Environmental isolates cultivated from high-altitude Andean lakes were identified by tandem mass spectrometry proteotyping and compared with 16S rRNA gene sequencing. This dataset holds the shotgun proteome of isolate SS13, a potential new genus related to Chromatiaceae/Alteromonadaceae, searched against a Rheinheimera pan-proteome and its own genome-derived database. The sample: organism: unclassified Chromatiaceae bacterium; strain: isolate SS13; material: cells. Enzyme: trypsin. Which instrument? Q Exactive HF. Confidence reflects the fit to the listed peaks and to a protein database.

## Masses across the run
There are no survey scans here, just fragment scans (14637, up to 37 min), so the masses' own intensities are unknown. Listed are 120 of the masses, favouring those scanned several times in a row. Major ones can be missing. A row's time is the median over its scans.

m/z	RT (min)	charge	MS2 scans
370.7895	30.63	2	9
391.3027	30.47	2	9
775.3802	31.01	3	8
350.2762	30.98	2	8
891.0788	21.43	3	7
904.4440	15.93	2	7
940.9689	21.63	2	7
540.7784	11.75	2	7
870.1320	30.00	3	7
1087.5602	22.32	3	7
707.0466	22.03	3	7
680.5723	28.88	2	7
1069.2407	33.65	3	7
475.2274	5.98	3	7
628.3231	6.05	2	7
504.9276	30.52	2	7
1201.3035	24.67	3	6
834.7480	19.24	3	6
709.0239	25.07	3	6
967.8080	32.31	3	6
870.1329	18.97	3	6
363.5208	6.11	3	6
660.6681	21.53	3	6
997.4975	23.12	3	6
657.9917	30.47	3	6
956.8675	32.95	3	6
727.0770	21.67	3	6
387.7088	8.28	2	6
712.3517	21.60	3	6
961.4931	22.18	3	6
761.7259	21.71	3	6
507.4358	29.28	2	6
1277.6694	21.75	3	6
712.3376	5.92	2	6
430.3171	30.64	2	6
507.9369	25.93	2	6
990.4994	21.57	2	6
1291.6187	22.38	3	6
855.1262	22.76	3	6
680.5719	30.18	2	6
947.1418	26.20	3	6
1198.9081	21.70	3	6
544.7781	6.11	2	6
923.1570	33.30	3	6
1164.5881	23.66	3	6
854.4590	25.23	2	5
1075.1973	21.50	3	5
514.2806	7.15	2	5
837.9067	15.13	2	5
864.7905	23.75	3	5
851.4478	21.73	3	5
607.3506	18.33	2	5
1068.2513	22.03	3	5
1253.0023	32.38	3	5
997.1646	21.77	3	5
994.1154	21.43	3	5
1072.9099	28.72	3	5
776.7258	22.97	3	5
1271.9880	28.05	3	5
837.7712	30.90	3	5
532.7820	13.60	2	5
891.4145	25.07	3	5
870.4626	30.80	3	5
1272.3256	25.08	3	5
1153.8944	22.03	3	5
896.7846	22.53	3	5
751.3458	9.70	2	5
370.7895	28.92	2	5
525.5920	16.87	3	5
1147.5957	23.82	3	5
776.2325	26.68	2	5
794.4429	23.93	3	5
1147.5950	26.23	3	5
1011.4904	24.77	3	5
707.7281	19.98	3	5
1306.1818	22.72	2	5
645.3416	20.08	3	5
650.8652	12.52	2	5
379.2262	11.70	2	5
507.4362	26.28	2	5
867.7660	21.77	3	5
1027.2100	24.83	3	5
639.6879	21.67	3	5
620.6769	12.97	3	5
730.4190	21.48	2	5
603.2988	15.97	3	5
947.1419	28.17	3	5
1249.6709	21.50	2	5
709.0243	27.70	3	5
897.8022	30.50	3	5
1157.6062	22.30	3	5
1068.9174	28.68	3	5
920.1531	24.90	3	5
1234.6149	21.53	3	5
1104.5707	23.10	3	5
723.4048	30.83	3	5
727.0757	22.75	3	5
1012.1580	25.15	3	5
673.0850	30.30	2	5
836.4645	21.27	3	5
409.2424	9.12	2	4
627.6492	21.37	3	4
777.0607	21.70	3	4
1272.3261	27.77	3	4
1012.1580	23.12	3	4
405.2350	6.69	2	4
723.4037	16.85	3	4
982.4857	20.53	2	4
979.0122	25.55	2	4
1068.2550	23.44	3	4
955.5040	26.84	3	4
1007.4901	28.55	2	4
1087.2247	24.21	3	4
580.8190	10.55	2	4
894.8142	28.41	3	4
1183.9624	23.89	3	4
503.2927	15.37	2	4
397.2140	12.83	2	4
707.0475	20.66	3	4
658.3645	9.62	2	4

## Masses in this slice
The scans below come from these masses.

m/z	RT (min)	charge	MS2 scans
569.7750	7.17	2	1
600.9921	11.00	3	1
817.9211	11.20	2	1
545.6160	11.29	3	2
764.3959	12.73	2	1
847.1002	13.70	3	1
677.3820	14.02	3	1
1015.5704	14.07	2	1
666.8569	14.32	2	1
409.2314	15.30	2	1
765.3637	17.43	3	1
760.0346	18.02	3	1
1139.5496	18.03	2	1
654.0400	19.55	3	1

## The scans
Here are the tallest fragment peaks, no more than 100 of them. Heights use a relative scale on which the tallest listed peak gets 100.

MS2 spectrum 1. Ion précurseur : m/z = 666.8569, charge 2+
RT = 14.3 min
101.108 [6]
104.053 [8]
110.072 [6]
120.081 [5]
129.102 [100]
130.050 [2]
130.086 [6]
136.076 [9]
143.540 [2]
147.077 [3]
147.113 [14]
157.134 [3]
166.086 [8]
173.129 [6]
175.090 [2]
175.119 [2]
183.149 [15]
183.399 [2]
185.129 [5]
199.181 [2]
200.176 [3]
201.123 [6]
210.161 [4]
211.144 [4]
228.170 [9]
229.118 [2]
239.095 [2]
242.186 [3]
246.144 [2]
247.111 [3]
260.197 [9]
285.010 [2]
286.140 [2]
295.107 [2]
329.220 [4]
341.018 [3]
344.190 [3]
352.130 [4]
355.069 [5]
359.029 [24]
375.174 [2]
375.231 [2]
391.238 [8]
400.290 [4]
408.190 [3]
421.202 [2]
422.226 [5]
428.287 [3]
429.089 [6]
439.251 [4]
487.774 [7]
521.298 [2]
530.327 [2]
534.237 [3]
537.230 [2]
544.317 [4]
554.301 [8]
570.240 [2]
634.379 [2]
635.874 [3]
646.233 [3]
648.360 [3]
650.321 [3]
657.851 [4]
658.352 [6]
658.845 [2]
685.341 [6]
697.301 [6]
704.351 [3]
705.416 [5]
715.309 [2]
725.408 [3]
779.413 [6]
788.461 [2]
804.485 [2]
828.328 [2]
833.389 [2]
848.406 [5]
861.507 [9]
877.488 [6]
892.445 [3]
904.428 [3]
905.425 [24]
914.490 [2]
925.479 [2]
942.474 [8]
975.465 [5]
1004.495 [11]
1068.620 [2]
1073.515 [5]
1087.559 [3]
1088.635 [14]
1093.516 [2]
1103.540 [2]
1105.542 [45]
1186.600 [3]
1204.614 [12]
Explained peaks:
147.113,y1
260.197,y2
391.238,y3
554.301,y4
685.341,y5
848.406,y6
905.425,y7
1004.495,y8
1105.542,y9
1204.614,y10
228.170,b2
329.220,b3
428.287,b4
779.413,b7
942.474,b8
1073.515,b9
1186.600,b10
129.102,y1-H2O
130.086,y1-NH3
242.186,y2-H2O
210.161,b2-H2O
211.144,b2-NH3
101.108,a1
200.176,a2
400.290,a4
657.851,prec-H2O(2+)
352.130,internal GYM
104.053,imm M
136.076,imm Y
658.352,prec-H2O(2+)+i
Match: KVTVGYMYMLK
Estimated confidence: confident

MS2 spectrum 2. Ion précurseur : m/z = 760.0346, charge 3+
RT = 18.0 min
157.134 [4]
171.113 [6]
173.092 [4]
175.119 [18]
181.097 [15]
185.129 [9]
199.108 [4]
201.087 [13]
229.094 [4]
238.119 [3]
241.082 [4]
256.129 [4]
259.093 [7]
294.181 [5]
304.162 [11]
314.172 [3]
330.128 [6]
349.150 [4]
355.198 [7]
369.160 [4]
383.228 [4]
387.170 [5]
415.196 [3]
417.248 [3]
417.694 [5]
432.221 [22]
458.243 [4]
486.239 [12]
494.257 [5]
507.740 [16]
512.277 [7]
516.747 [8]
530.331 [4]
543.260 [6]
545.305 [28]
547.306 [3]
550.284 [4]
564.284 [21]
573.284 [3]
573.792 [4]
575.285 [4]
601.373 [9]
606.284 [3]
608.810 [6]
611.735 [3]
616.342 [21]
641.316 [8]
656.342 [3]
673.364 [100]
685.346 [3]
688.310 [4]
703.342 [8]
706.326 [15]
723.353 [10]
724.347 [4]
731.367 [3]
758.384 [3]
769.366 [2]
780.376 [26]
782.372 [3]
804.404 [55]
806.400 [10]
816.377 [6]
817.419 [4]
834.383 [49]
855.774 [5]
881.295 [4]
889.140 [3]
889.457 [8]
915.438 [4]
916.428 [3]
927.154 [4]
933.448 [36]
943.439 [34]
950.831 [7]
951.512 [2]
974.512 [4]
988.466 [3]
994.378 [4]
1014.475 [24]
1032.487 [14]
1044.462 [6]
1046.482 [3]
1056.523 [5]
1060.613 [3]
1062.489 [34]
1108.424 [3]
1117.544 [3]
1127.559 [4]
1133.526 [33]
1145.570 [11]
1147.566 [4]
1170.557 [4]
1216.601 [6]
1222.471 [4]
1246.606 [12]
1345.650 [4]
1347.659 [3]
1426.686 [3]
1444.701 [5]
Explained peaks:
175.119,y1
304.162,y2
432.221,y3
545.305,y4
616.342,y5
673.364,y6
804.404,y7
933.448,y8
1062.489,y9
1133.526,y10
1246.606,y11
1347.659,y12
1444.701,y13
387.170,b4
486.239,b5
543.260,b6
706.326,b7
834.383,b8
1032.487,b10
1145.570,b11
1216.601,b12
1345.650,b13
415.196,y3-NH3
656.342,y6-NH3
915.438,y8-H2O
916.428,y8-NH3
369.160,b4-H2O
688.310,b7-H2O
816.377,b8-H2O
1014.475,b10-H2O
1127.559,b11-H2O
458.243,a5
157.134,internal LA-CO
171.113,internal AV
173.092,internal AE-CO
181.097,internal PT-H2O
185.129,internal LA
199.108,internal PT
201.087,internal AE
238.119,internal PSA-H2O
241.082,internal EE-H2O
256.129,internal PSA
259.093,internal EE
314.172,internal LAE
330.128,internal AEE
349.150,internal GYQ
355.198,internal PSAV
383.228,internal PTLA
575.285,internal PSAVGY
641.316,internal PTLAEE
Match: MPSAVGYQPTLAEEMGALQER
Estimated confidence: fairly confident

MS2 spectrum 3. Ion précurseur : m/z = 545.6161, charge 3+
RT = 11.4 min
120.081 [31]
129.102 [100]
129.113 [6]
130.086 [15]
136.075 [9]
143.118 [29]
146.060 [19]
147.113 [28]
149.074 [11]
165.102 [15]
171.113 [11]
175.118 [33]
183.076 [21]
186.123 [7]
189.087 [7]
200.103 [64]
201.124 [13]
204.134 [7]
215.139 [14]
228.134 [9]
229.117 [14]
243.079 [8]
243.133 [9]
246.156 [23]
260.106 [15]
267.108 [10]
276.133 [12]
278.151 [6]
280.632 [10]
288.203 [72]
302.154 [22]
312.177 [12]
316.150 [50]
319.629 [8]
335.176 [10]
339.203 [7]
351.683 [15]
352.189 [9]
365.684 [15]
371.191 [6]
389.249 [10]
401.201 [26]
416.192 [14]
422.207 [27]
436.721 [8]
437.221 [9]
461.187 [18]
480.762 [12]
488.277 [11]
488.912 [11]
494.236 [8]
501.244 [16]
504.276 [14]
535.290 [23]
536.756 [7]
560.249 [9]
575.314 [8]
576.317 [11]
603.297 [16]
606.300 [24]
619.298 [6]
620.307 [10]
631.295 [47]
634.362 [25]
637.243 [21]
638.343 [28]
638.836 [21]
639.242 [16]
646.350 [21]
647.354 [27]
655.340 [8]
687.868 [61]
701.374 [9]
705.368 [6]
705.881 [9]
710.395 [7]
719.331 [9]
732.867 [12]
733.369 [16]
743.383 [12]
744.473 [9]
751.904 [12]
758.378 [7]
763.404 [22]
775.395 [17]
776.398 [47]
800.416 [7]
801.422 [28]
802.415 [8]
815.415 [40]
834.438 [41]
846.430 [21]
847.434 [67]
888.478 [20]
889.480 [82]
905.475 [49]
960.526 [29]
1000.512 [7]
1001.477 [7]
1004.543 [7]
Explained peaks:
147.113,y1
278.151,y2
335.176,y3
422.207,y4
535.290,y5
634.362,y6
763.404,y7
834.438,y8
905.475,y9
1004.543,y10
732.867,y14(2+)
488.912,y14(3+)
171.113,b2
494.236,b5
631.295,b6
316.150,b6(2+)
365.684,b7(2+)
401.201,b8(2+)
436.721,b9(2+)
1001.477,b10
501.244,b10(2+)
129.102,y1-H2O
130.086,y1-NH3
655.340,y13-H2O(2+)
143.118,a2
603.297,a6
371.191,internal VAAE
461.187,internal HEGH
437.221,b9(2+)+i
733.369,y14(2+)+i
Match: AVHEGHVAAEVISGMK
Estimated confidence: fairly confident
Next best: AVHEGHVAAEVIAGM[+15.9949]K (doubtful)

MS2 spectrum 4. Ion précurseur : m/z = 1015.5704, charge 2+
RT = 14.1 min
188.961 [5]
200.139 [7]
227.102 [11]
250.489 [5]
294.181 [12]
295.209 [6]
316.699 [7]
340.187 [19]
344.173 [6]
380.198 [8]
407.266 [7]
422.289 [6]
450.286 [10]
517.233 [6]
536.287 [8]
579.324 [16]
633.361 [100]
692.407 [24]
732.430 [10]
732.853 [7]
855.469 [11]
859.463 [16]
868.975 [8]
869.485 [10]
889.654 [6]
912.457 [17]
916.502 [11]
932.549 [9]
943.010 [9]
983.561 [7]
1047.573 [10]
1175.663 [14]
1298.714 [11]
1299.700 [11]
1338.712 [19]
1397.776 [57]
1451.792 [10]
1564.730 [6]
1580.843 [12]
Explained peaks:
294.181,y2
407.266,y3
633.361,y5
732.430,y6
932.549,y8
1047.573,y9
1175.663,y10
1338.712,y11
1451.792,y12
1580.843,y13
859.463,y14(2+)
200.139,b2
450.286,b4
579.324,b5
692.407,b6
855.469,b7
983.561,b8
1298.714,b11
1397.776,b12
868.975,b15(2+)
295.209,b3-H2O
422.289,a4
227.102,internal PE
340.187,internal PEL
Match: AKLHEIYKDTVVPELFK
Estimated confidence: confident

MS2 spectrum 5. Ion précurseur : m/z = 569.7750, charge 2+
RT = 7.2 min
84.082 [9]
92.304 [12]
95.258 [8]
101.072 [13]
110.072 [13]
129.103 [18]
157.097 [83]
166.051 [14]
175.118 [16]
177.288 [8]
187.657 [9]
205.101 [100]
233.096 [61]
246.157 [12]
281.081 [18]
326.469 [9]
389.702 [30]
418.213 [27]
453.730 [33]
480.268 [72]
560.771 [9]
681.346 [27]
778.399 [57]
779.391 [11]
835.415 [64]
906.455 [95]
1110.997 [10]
Explained peaks:
175.118,y1
246.157,y2
480.268,y4
681.346,y6
778.399,y7
389.702,y7(2+)
835.415,y8
418.213,y8(2+)
906.455,y9
453.730,y9(2+)
233.096,b2
205.101,a2
560.771,prec-H2O(2+)
110.072,imm H
Match: TMAGPSNPHAR
Estimated confidence: confident

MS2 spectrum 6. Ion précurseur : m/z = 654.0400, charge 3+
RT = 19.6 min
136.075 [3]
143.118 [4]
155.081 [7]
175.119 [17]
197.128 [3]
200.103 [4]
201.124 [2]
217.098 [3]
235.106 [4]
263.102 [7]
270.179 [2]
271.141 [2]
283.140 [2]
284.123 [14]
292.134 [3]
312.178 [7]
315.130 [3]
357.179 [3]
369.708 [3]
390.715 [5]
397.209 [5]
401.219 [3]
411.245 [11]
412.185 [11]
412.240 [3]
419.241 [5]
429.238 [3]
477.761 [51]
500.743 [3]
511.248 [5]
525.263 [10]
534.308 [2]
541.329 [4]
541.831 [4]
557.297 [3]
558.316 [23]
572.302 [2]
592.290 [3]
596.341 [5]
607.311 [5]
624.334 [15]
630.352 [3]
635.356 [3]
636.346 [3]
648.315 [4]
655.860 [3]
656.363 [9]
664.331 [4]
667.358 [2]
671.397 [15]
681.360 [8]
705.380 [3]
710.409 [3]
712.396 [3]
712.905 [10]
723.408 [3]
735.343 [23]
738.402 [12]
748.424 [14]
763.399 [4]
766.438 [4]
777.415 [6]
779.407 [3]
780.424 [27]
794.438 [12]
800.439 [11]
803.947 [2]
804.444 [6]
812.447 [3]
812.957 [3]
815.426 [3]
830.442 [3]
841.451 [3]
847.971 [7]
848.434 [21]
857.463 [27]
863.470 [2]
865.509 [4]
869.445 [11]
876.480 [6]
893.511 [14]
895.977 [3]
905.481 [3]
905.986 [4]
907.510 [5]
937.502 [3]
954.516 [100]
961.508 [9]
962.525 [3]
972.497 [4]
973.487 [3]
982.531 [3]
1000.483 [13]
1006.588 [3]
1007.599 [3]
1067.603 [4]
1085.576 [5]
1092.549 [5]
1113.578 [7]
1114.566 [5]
Explained peaks:
175.119,y1
312.178,y2
411.245,y3
558.316,y4
671.397,y5
800.439,y6
857.463,y7
429.238,y7(2+)
954.516,y8
477.761,y8(2+)
1067.603,y9
534.308,y9(2+)
197.128,b2
511.248,b5
624.334,b6
723.408,b7
780.424,b8
893.511,b9
1006.588,b10
937.502,y8-NH3
607.311,b6-NH3
763.399,b8-NH3
876.480,b9-NH3
596.341,a6
865.509,a9
155.081,internal PG
270.179,internal IVG
283.140,internal PAN
284.123,internal PGE
315.130,internal ANE
357.179,internal NEI
397.209,internal LPGE
412.185,internal PANE
1007.599,b10+i
Match: VPANEIVGLLPGELFVHR
Estimated confidence: confident

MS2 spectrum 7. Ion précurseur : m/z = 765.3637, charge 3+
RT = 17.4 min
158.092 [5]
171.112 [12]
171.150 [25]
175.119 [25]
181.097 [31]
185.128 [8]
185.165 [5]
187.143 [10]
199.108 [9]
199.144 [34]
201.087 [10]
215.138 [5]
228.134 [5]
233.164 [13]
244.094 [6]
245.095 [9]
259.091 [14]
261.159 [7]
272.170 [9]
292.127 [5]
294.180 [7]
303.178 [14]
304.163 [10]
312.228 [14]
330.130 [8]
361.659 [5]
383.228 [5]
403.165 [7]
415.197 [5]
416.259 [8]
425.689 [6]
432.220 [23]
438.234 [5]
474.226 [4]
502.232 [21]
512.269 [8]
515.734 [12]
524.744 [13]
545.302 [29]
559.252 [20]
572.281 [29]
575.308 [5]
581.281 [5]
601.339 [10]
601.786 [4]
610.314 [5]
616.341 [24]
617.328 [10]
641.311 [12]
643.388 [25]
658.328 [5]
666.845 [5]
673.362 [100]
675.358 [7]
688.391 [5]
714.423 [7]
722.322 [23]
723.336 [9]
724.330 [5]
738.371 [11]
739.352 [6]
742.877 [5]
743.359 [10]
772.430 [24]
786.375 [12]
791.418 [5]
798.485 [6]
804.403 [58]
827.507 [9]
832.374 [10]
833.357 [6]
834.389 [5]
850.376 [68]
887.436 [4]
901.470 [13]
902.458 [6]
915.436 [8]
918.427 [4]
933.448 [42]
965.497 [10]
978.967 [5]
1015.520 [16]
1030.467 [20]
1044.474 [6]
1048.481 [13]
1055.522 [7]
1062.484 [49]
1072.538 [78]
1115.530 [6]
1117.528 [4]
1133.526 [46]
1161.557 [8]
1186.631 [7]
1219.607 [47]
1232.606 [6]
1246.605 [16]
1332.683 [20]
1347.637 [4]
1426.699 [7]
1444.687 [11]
Against scan 2, this peptide measures about 15.99 Da heavier. Shared peaks include that scan's y6, y7, y8, y9, y10, y11, y12 and y13. Shifted by that mass: scan 2's b4 to 403.165, b5 to 502.232, b6 to 559.252, b7 to 722.322, b8 to 850.376.
Explained peaks:
175.119,y1
304.163,y2
432.220,y3
545.302,y4
616.341,y5
673.362,y6
804.403,y7
933.448,y8
1062.484,y9
1133.526,y10
1246.605,y11
1347.637,y12
1444.687,y13
245.095,b2
403.165,b4
502.232,b5
559.252,b6
722.322,b7
850.376,b8
1048.481,b10
1161.557,b11
1232.606,b12
158.092,y1-NH3
415.197,y3-NH3
915.436,y8-H2O
1044.474,y9-H2O
1115.530,y10-H2O
1426.699,y13-H2O
181.097,b2-CH4SO
438.234,b5-CH4SO
786.375,b8-CH4SO
832.374,b8-H2O
833.357,b8-NH3
1030.467,b10-H2O
171.112,internal AV
185.128,internal LA
187.143,internal TL-CO
199.108,internal PT
201.087,internal AE
215.138,internal TL
228.134,internal AVG
259.091,internal EE
292.127,internal YQ
330.130,internal AEE
383.228,internal PTLA
512.269,internal PTLAE
641.311,internal PTLAEE
Match: M[+15.9949]PSAVGYQPTLAEEMGALQER
Estimated confidence: fairly confident

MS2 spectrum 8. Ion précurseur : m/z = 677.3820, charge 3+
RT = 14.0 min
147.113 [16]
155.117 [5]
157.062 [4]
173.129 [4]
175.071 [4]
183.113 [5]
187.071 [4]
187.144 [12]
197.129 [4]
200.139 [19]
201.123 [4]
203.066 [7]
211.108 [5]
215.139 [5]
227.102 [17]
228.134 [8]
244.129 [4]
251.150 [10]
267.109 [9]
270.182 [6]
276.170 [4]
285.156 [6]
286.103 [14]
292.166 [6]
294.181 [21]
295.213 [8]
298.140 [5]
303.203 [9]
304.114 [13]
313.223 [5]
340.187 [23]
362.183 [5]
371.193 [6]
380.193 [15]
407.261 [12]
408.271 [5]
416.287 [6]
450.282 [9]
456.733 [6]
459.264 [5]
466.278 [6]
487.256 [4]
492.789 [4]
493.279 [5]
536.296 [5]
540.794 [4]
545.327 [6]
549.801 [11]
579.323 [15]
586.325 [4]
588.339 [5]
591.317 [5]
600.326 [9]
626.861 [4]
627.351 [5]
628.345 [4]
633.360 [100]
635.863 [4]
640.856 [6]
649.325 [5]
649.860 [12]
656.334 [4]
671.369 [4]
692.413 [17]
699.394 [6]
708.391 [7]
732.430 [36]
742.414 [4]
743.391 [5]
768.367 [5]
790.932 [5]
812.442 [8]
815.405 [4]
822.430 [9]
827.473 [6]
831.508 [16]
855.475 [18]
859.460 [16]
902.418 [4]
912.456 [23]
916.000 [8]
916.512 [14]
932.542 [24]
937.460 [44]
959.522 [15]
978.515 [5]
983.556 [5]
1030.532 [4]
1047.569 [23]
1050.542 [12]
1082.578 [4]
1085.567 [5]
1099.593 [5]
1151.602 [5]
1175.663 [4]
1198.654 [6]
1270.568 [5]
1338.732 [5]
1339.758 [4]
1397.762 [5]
Same neutral mass as scan 4, in a different charge state and at about the same time. Shared peaks include that scan's y3, y5, y6, y8, y9, y10, y11 and y14(2+).
Explained peaks:
147.113,y1
294.181,y2
407.261,y3
633.360,y5
732.430,y6
831.508,y7
932.542,y8
1047.569,y9
1175.663,y10
588.339,y10(2+)
1338.732,y11
790.932,y13(2+)
859.460,y14(2+)
916.000,y15(2+)
200.139,b2
313.223,b3
450.282,b4
579.323,b5
692.413,b6
855.475,b7
983.556,b8
549.801,b9(2+)
600.326,b10(2+)
649.860,b11(2+)
1397.762,b12
699.394,b12(2+)
812.442,b14(2+)
276.170,y2-H2O
1030.532,y9-NH3
183.113,b2-NH3
295.213,b3-H2O
540.794,b9-H2O(2+)
591.317,b10-H2O(2+)
640.856,b11-H2O(2+)
827.473,a7
671.369,prec-H2O(3+)
173.129,internal TV-CO
197.129,internal VP
201.123,internal TV
227.102,internal PE
244.129,internal KD
251.150,internal LH
267.109,internal HE
292.166,internal YK
340.187,internal PEL
362.183,internal LHE-H2O
380.193,internal LHE
487.256,internal PELF
493.279,internal LHEI
Match: AKLHEIYKDTVVPELFK
Estimated confidence: confident

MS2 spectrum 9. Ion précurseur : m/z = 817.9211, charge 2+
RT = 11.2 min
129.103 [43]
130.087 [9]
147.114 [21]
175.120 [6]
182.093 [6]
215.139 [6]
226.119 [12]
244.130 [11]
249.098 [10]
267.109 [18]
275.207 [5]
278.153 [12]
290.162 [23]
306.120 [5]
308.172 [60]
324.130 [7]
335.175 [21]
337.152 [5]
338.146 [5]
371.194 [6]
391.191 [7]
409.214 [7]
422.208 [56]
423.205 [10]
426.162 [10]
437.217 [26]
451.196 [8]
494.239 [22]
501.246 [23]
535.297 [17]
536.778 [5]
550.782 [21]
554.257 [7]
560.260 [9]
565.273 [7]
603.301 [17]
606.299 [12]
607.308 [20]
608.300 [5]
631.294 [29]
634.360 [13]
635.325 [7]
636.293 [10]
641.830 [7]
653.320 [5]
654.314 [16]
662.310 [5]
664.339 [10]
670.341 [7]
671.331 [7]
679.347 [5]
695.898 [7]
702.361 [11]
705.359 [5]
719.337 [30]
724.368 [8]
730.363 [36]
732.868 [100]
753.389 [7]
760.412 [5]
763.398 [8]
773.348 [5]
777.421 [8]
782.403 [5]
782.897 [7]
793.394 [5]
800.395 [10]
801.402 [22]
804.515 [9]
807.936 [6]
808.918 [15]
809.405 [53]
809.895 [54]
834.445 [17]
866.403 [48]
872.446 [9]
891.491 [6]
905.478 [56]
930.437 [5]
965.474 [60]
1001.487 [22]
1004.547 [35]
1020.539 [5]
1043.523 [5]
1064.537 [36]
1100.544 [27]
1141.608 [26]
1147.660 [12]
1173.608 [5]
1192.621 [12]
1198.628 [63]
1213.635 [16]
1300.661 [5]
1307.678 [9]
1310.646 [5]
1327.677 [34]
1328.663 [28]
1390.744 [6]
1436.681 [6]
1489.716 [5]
The same neutral mass as scan 3, at another charge and at about the same time. Shared peaks include scan 3's y4, y5, y6, y7, y8, y9, y10 and y14(2+).
Explained peaks:
147.114,y1
278.153,y2
335.175,y3
422.208,y4
535.297,y5
634.360,y6
763.398,y7
834.445,y8
905.478,y9
1004.547,y10
1141.608,y11
1198.628,y12
1327.677,y13
664.339,y13(2+)
732.868,y14(2+)
782.403,y15(2+)
308.172,b3
437.217,b4
494.239,b5
631.294,b6
730.363,b7
801.402,b8
872.446,b9
1001.487,b10
501.246,b10(2+)
1100.544,b11
550.782,b11(2+)
1213.635,b12
1300.661,b13
679.347,b14(2+)
129.103,y1-H2O
130.087,y1-NH3
409.214,y8-NH3(2+)
1310.646,y13-NH3
290.162,b3-H2O
641.830,b13-H2O(2+)
670.341,b14-H2O(2+)
603.301,a6
808.918,prec-H2O(2+)
809.405,prec-NH3(2+)
249.098,internal HE-H2O
267.109,internal HE
306.120,internal HEG-H2O
324.130,internal HEG
371.194,internal VAAE
782.897,y15(2+)+i
Match: AVHEGHVAAEVISGMK
Estimated confidence: confident

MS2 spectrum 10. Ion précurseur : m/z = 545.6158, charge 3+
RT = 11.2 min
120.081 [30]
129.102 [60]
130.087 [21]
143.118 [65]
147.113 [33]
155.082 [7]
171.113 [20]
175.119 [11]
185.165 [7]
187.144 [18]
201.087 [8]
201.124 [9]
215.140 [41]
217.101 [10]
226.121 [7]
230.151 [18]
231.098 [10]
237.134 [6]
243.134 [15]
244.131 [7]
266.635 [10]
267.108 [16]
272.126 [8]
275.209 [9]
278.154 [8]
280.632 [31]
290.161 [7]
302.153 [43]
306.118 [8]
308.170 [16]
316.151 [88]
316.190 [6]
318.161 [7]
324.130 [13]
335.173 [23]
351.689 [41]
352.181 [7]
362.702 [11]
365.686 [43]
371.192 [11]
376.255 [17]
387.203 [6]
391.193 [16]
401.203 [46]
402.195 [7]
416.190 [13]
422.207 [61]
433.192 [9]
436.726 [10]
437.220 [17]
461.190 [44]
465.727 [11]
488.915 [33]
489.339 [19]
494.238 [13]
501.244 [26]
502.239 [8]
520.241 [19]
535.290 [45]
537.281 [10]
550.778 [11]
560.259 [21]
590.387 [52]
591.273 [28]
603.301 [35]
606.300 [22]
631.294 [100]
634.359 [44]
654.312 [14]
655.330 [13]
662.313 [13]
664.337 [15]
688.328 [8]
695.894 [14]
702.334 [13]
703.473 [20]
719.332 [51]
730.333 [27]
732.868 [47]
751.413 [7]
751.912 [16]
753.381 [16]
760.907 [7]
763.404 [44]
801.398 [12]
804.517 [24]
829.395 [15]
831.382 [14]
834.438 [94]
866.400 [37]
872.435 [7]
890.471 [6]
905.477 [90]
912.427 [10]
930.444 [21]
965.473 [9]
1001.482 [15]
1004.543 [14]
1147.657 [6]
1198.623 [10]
Same precursor as scan 3 and at about the same time. Shared peaks include scan 3's y5, y6, y7, y8, y9, y10, y14(2+) and y14(3+).
Explained peaks:
147.113,y1
278.154,y2
335.173,y3
422.207,y4
535.290,y5
634.359,y6
763.404,y7
834.438,y8
905.477,y9
1004.543,y10
1198.623,y12
664.337,y13(2+)
732.868,y14(2+)
488.915,y14(3+)
171.113,b2
308.170,b3
494.238,b5
631.294,b6
316.151,b6(2+)
365.686,b7(2+)
801.398,b8
401.203,b8(2+)
872.435,b9
436.726,b9(2+)
1001.482,b10
501.244,b10(2+)
550.778,b11(2+)
129.102,y1-H2O
130.087,y1-NH3
655.330,y13-H2O(2+)
290.161,b3-H2O
143.118,a2
603.301,a6
201.087,internal AE
201.124,internal IS
237.134,internal VH
267.108,internal HE
272.126,internal AAE
306.118,internal HEG-H2O
324.130,internal HEG
371.192,internal VAAE
461.190,internal HEGH
Match: AVHEGHVAAEVISGMK
Estimated confidence: fairly confident
Likely interfering peptide: LEDKDEVTLTLTKK (3+), giving b2 243.134, y2 275.209, y3 376.255, y4 489.339, y5 590.387, y6 703.473, y7 804.517, b7 829.395, b8 930.444, y10 1147.657

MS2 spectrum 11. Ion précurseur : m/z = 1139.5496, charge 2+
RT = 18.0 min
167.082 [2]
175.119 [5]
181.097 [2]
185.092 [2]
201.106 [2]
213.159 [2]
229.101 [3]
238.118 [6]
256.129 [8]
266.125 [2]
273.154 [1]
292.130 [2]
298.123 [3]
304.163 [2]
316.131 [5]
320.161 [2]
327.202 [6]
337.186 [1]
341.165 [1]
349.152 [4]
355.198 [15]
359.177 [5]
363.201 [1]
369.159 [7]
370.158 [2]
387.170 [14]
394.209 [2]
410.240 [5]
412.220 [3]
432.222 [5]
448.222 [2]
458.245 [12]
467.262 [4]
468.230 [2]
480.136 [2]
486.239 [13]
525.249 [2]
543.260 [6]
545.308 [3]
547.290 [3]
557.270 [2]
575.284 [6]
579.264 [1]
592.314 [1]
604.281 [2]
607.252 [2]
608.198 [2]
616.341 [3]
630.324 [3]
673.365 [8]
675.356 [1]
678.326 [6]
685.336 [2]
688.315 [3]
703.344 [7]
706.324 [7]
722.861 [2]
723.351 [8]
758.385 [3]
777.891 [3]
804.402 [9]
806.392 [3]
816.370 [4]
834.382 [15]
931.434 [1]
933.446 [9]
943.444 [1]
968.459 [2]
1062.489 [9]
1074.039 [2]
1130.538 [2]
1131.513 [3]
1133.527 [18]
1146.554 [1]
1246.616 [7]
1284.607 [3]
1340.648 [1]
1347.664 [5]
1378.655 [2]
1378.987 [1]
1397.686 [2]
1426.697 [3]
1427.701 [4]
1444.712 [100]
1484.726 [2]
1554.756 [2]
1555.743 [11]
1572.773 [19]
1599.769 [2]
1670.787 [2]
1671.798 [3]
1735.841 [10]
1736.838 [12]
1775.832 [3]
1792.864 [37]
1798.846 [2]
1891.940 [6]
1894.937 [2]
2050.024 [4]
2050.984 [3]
Same neutral mass as scan 2, in a different charge state and at about the same time. Recurring here: scan 2's y6, y7, y8, y9, y10, y11, y12 and y13.
Explained peaks:
175.119,y1
304.163,y2
432.222,y3
545.308,y4
616.341,y5
673.365,y6
804.402,y7
933.446,y8
1062.489,y9
1133.527,y10
1246.616,y11
1347.664,y12
1444.712,y13
722.861,y13(2+)
1572.773,y14
1735.841,y15
1792.864,y16
1891.940,y17
2050.024,y19
1074.039,y20(2+)
229.101,b2
316.131,b3
387.170,b4
486.239,b5
543.260,b6
706.324,b7
834.382,b8
931.434,b9
1426.697,y13-H2O
1427.701,y13-NH3
1554.756,y14-H2O
1555.743,y14-NH3
777.891,y14-H2O(2+)
1775.832,y16-NH3
298.123,b3-H2O
369.159,b4-H2O
468.230,b5-H2O
525.249,b6-H2O
688.315,b7-H2O
816.370,b8-H2O
201.106,a2
359.177,a4
458.245,a5
678.326,a7
806.392,a8
1130.538,prec-H2O(2+)
167.082,internal PS-H2O
185.092,internal PS
238.118,internal PSA-H2O
256.129,internal PSA
292.130,internal YQ
320.161,internal VGY
349.152,internal GYQ
355.198,internal PSAV
412.220,internal PSAVG
448.222,internal VGYQ
575.284,internal PSAVGY
1736.838,y15+i
Match: MPSAVGYQPTLAEEMGALQER
Estimated confidence: confident

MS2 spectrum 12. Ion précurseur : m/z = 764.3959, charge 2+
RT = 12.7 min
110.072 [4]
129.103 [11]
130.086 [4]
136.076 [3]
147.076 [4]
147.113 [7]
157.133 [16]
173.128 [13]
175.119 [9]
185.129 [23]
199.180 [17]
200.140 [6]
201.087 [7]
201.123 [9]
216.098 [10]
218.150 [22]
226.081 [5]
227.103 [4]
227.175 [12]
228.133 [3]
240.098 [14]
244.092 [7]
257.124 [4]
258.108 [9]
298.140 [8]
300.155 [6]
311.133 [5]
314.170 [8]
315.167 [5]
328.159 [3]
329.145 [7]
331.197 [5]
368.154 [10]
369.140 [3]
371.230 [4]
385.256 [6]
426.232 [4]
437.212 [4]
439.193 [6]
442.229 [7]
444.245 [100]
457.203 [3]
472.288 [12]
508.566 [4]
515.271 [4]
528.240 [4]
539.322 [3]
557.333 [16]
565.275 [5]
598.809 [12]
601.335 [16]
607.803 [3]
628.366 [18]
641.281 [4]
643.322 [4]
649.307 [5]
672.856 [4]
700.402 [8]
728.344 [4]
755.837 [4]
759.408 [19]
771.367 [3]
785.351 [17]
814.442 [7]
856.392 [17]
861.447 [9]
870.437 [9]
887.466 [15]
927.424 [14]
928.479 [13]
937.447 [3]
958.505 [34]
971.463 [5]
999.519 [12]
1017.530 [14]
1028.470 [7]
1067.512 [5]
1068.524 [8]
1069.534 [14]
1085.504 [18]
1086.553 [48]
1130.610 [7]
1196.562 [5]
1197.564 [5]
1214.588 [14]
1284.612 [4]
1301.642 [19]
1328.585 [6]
Explained peaks:
147.113,y1
218.150,y2
444.245,y4
557.333,y5
628.366,y6
759.408,y7
887.466,y8
958.505,y9
1086.553,y10
185.129,b2
314.170,b3
442.229,b4
971.463,b9
129.103,y1-H2O
130.086,y1-NH3
200.140,y2-H2O
201.123,y2-NH3
426.232,y4-H2O
539.322,y5-H2O
870.437,y8-NH3
1069.534,y10-NH3
598.809,y11-H2O(2+)
1067.512,b10-NH3
157.133,a2
201.087,internal AE
227.103,internal PE
240.098,internal EQ-H2O
257.124,internal QQ
258.108,internal EQ
298.140,internal PEA
311.133,internal AEQ-H2O
328.159,internal QQA
329.145,internal AEQ
457.203,internal AEQQ
Match: IAEQQAQMALPEAK
Estimated confidence: confident

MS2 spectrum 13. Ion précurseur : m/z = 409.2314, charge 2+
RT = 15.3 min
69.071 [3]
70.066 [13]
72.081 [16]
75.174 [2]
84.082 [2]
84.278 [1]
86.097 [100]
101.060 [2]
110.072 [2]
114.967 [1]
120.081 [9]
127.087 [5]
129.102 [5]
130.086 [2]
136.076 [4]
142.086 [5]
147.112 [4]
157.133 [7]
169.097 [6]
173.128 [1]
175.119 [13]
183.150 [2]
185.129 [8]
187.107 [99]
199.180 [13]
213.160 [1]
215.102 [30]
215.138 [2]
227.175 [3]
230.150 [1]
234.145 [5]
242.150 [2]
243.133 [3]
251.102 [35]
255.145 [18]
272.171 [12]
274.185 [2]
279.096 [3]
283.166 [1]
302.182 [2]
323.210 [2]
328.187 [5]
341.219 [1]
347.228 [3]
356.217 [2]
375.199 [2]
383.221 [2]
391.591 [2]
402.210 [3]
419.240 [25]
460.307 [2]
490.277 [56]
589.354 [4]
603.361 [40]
Explained peaks:
175.119,y1
272.171,y2
419.240,y3
490.277,y4
603.361,y5
302.182,y5(2+)
215.102,b2
328.187,b3
255.145,y2-NH3
402.210,y3-NH3
187.107,a2
157.133,internal IA-CO
185.129,internal IA
213.160,internal VI
70.066,imm P
72.081,imm V
86.097,imm L/I
120.081,imm F
Match: DVIAFPR
Estimated confidence: leaning

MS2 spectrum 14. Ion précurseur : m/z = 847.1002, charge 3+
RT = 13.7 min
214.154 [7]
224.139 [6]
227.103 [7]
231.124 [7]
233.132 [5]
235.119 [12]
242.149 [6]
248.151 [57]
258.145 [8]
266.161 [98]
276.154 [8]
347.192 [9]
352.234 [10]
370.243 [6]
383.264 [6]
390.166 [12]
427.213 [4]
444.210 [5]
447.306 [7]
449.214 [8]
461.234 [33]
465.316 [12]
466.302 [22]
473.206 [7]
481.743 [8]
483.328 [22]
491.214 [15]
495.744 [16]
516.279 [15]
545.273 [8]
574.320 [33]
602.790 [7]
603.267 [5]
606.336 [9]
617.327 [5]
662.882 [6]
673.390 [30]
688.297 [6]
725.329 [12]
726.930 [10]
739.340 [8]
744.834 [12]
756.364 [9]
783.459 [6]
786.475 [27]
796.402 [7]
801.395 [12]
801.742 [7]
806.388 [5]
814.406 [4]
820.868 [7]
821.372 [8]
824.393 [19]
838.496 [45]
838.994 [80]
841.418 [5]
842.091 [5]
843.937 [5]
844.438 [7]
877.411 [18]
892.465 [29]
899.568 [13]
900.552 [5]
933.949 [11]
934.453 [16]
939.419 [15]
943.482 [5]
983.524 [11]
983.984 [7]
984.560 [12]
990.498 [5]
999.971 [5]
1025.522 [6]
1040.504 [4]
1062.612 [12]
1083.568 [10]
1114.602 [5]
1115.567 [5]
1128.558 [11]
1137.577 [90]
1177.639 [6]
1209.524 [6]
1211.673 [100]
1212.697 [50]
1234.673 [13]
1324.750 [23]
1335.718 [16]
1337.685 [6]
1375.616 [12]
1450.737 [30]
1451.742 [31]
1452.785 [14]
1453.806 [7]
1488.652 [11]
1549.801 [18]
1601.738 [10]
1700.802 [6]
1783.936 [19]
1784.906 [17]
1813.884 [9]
Explained peaks:
276.154,y2
347.192,y3
461.234,y4
231.124,y4(2+)
574.320,y5
673.390,y6
786.475,y7
899.568,y8
1062.612,y9
1177.639,y10
1234.673,y11
1335.718,y12
1450.737,y13
1549.801,y14
843.937,y15(2+)
1783.936,y16
892.465,y16(2+)
1137.577,y20(2+)
266.161,b2
756.364,b6
427.213,b7(2+)
990.498,b8
495.744,b8(2+)
545.273,b9(2+)
602.790,b10(2+)
739.340,b13(2+)
820.868,b14(2+)
877.411,b15(2+)
933.949,b16(2+)
258.145,y2-H2O
444.210,y4-NH3
1128.558,y20-H2O(2+)
248.151,b2-H2O
841.418,prec-NH3(3+)
227.103,internal PE
235.119,internal PH
390.166,internal PEY
449.214,internal PHVD
491.214,internal PEYT
725.329,internal PEYTPH
821.372,b14(2+)+i
844.438,y15(2+)+i
934.453,b16(2+)+i
1451.742,y13+i
Match: HKPEYTPHVDTGDYIIVINAEK
Estimated confidence: confident

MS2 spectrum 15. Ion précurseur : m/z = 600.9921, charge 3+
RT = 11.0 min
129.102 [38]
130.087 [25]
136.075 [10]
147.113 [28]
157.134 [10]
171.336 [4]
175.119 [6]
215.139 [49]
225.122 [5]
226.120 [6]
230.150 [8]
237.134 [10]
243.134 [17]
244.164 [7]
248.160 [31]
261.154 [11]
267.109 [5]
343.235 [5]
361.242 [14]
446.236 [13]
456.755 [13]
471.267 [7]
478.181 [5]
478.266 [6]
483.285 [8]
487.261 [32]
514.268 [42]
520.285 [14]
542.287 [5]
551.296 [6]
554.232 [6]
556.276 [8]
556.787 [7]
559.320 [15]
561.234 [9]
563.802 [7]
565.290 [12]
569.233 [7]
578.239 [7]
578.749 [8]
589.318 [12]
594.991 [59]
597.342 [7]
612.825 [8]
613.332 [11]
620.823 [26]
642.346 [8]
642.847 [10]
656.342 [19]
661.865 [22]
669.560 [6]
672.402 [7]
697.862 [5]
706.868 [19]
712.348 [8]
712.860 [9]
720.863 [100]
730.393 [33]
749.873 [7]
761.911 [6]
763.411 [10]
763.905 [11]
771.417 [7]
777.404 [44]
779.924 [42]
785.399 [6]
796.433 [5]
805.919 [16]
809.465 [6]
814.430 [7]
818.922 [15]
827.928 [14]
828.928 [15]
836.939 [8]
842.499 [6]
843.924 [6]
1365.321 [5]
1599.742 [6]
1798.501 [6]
Explained peaks:
147.113,y1
261.154,y2
446.236,y4
559.320,y5
672.402,y6
809.465,y7
483.285,y8(2+)
597.342,y10(2+)
661.865,y11(2+)
730.393,y12(2+)
487.261,y12(3+)
779.924,y13(2+)
520.285,y13(3+)
243.134,b2
565.290,b9(2+)
827.928,b14(2+)
129.102,y1-H2O
130.087,y1-NH3
542.287,y5-NH3
771.417,y13-NH3(2+)
225.122,b2-H2O
612.825,b10-H2O(2+)
761.911,b13-H2O(2+)
818.922,b14-H2O(2+)
215.139,a2
594.991,prec-H2O(3+)
613.332,b10-H2O(2+)+i
Match: EIVHELDRHIIGQNK
Estimated confidence: fairly confident

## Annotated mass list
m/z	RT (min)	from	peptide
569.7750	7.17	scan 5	TMAGPSNPHAR
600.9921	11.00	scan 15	EIVHELDRHIIGQNK
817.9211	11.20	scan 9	AVHEGHVAAEVISGMK
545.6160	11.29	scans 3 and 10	AVHEGHVAAEVISGMK
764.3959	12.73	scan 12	IAEQQAQMALPEAK
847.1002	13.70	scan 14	HKPEYTPHVDTGDYIIVINAEK
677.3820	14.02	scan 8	AKLHEIYKDTVVPELFK
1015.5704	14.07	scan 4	AKLHEIYKDTVVPELFK
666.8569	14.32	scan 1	KVTVGYMYMLK
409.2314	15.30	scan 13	DVIAFPR (uncertain)
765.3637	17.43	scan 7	M[+15.9949]PSAVGYQPTLAEEMGALQER
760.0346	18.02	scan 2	MPSAVGYQPTLAEEMGALQER
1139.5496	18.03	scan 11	MPSAVGYQPTLAEEMGALQER
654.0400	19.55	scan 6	VPANEIVGLLPGELFVHR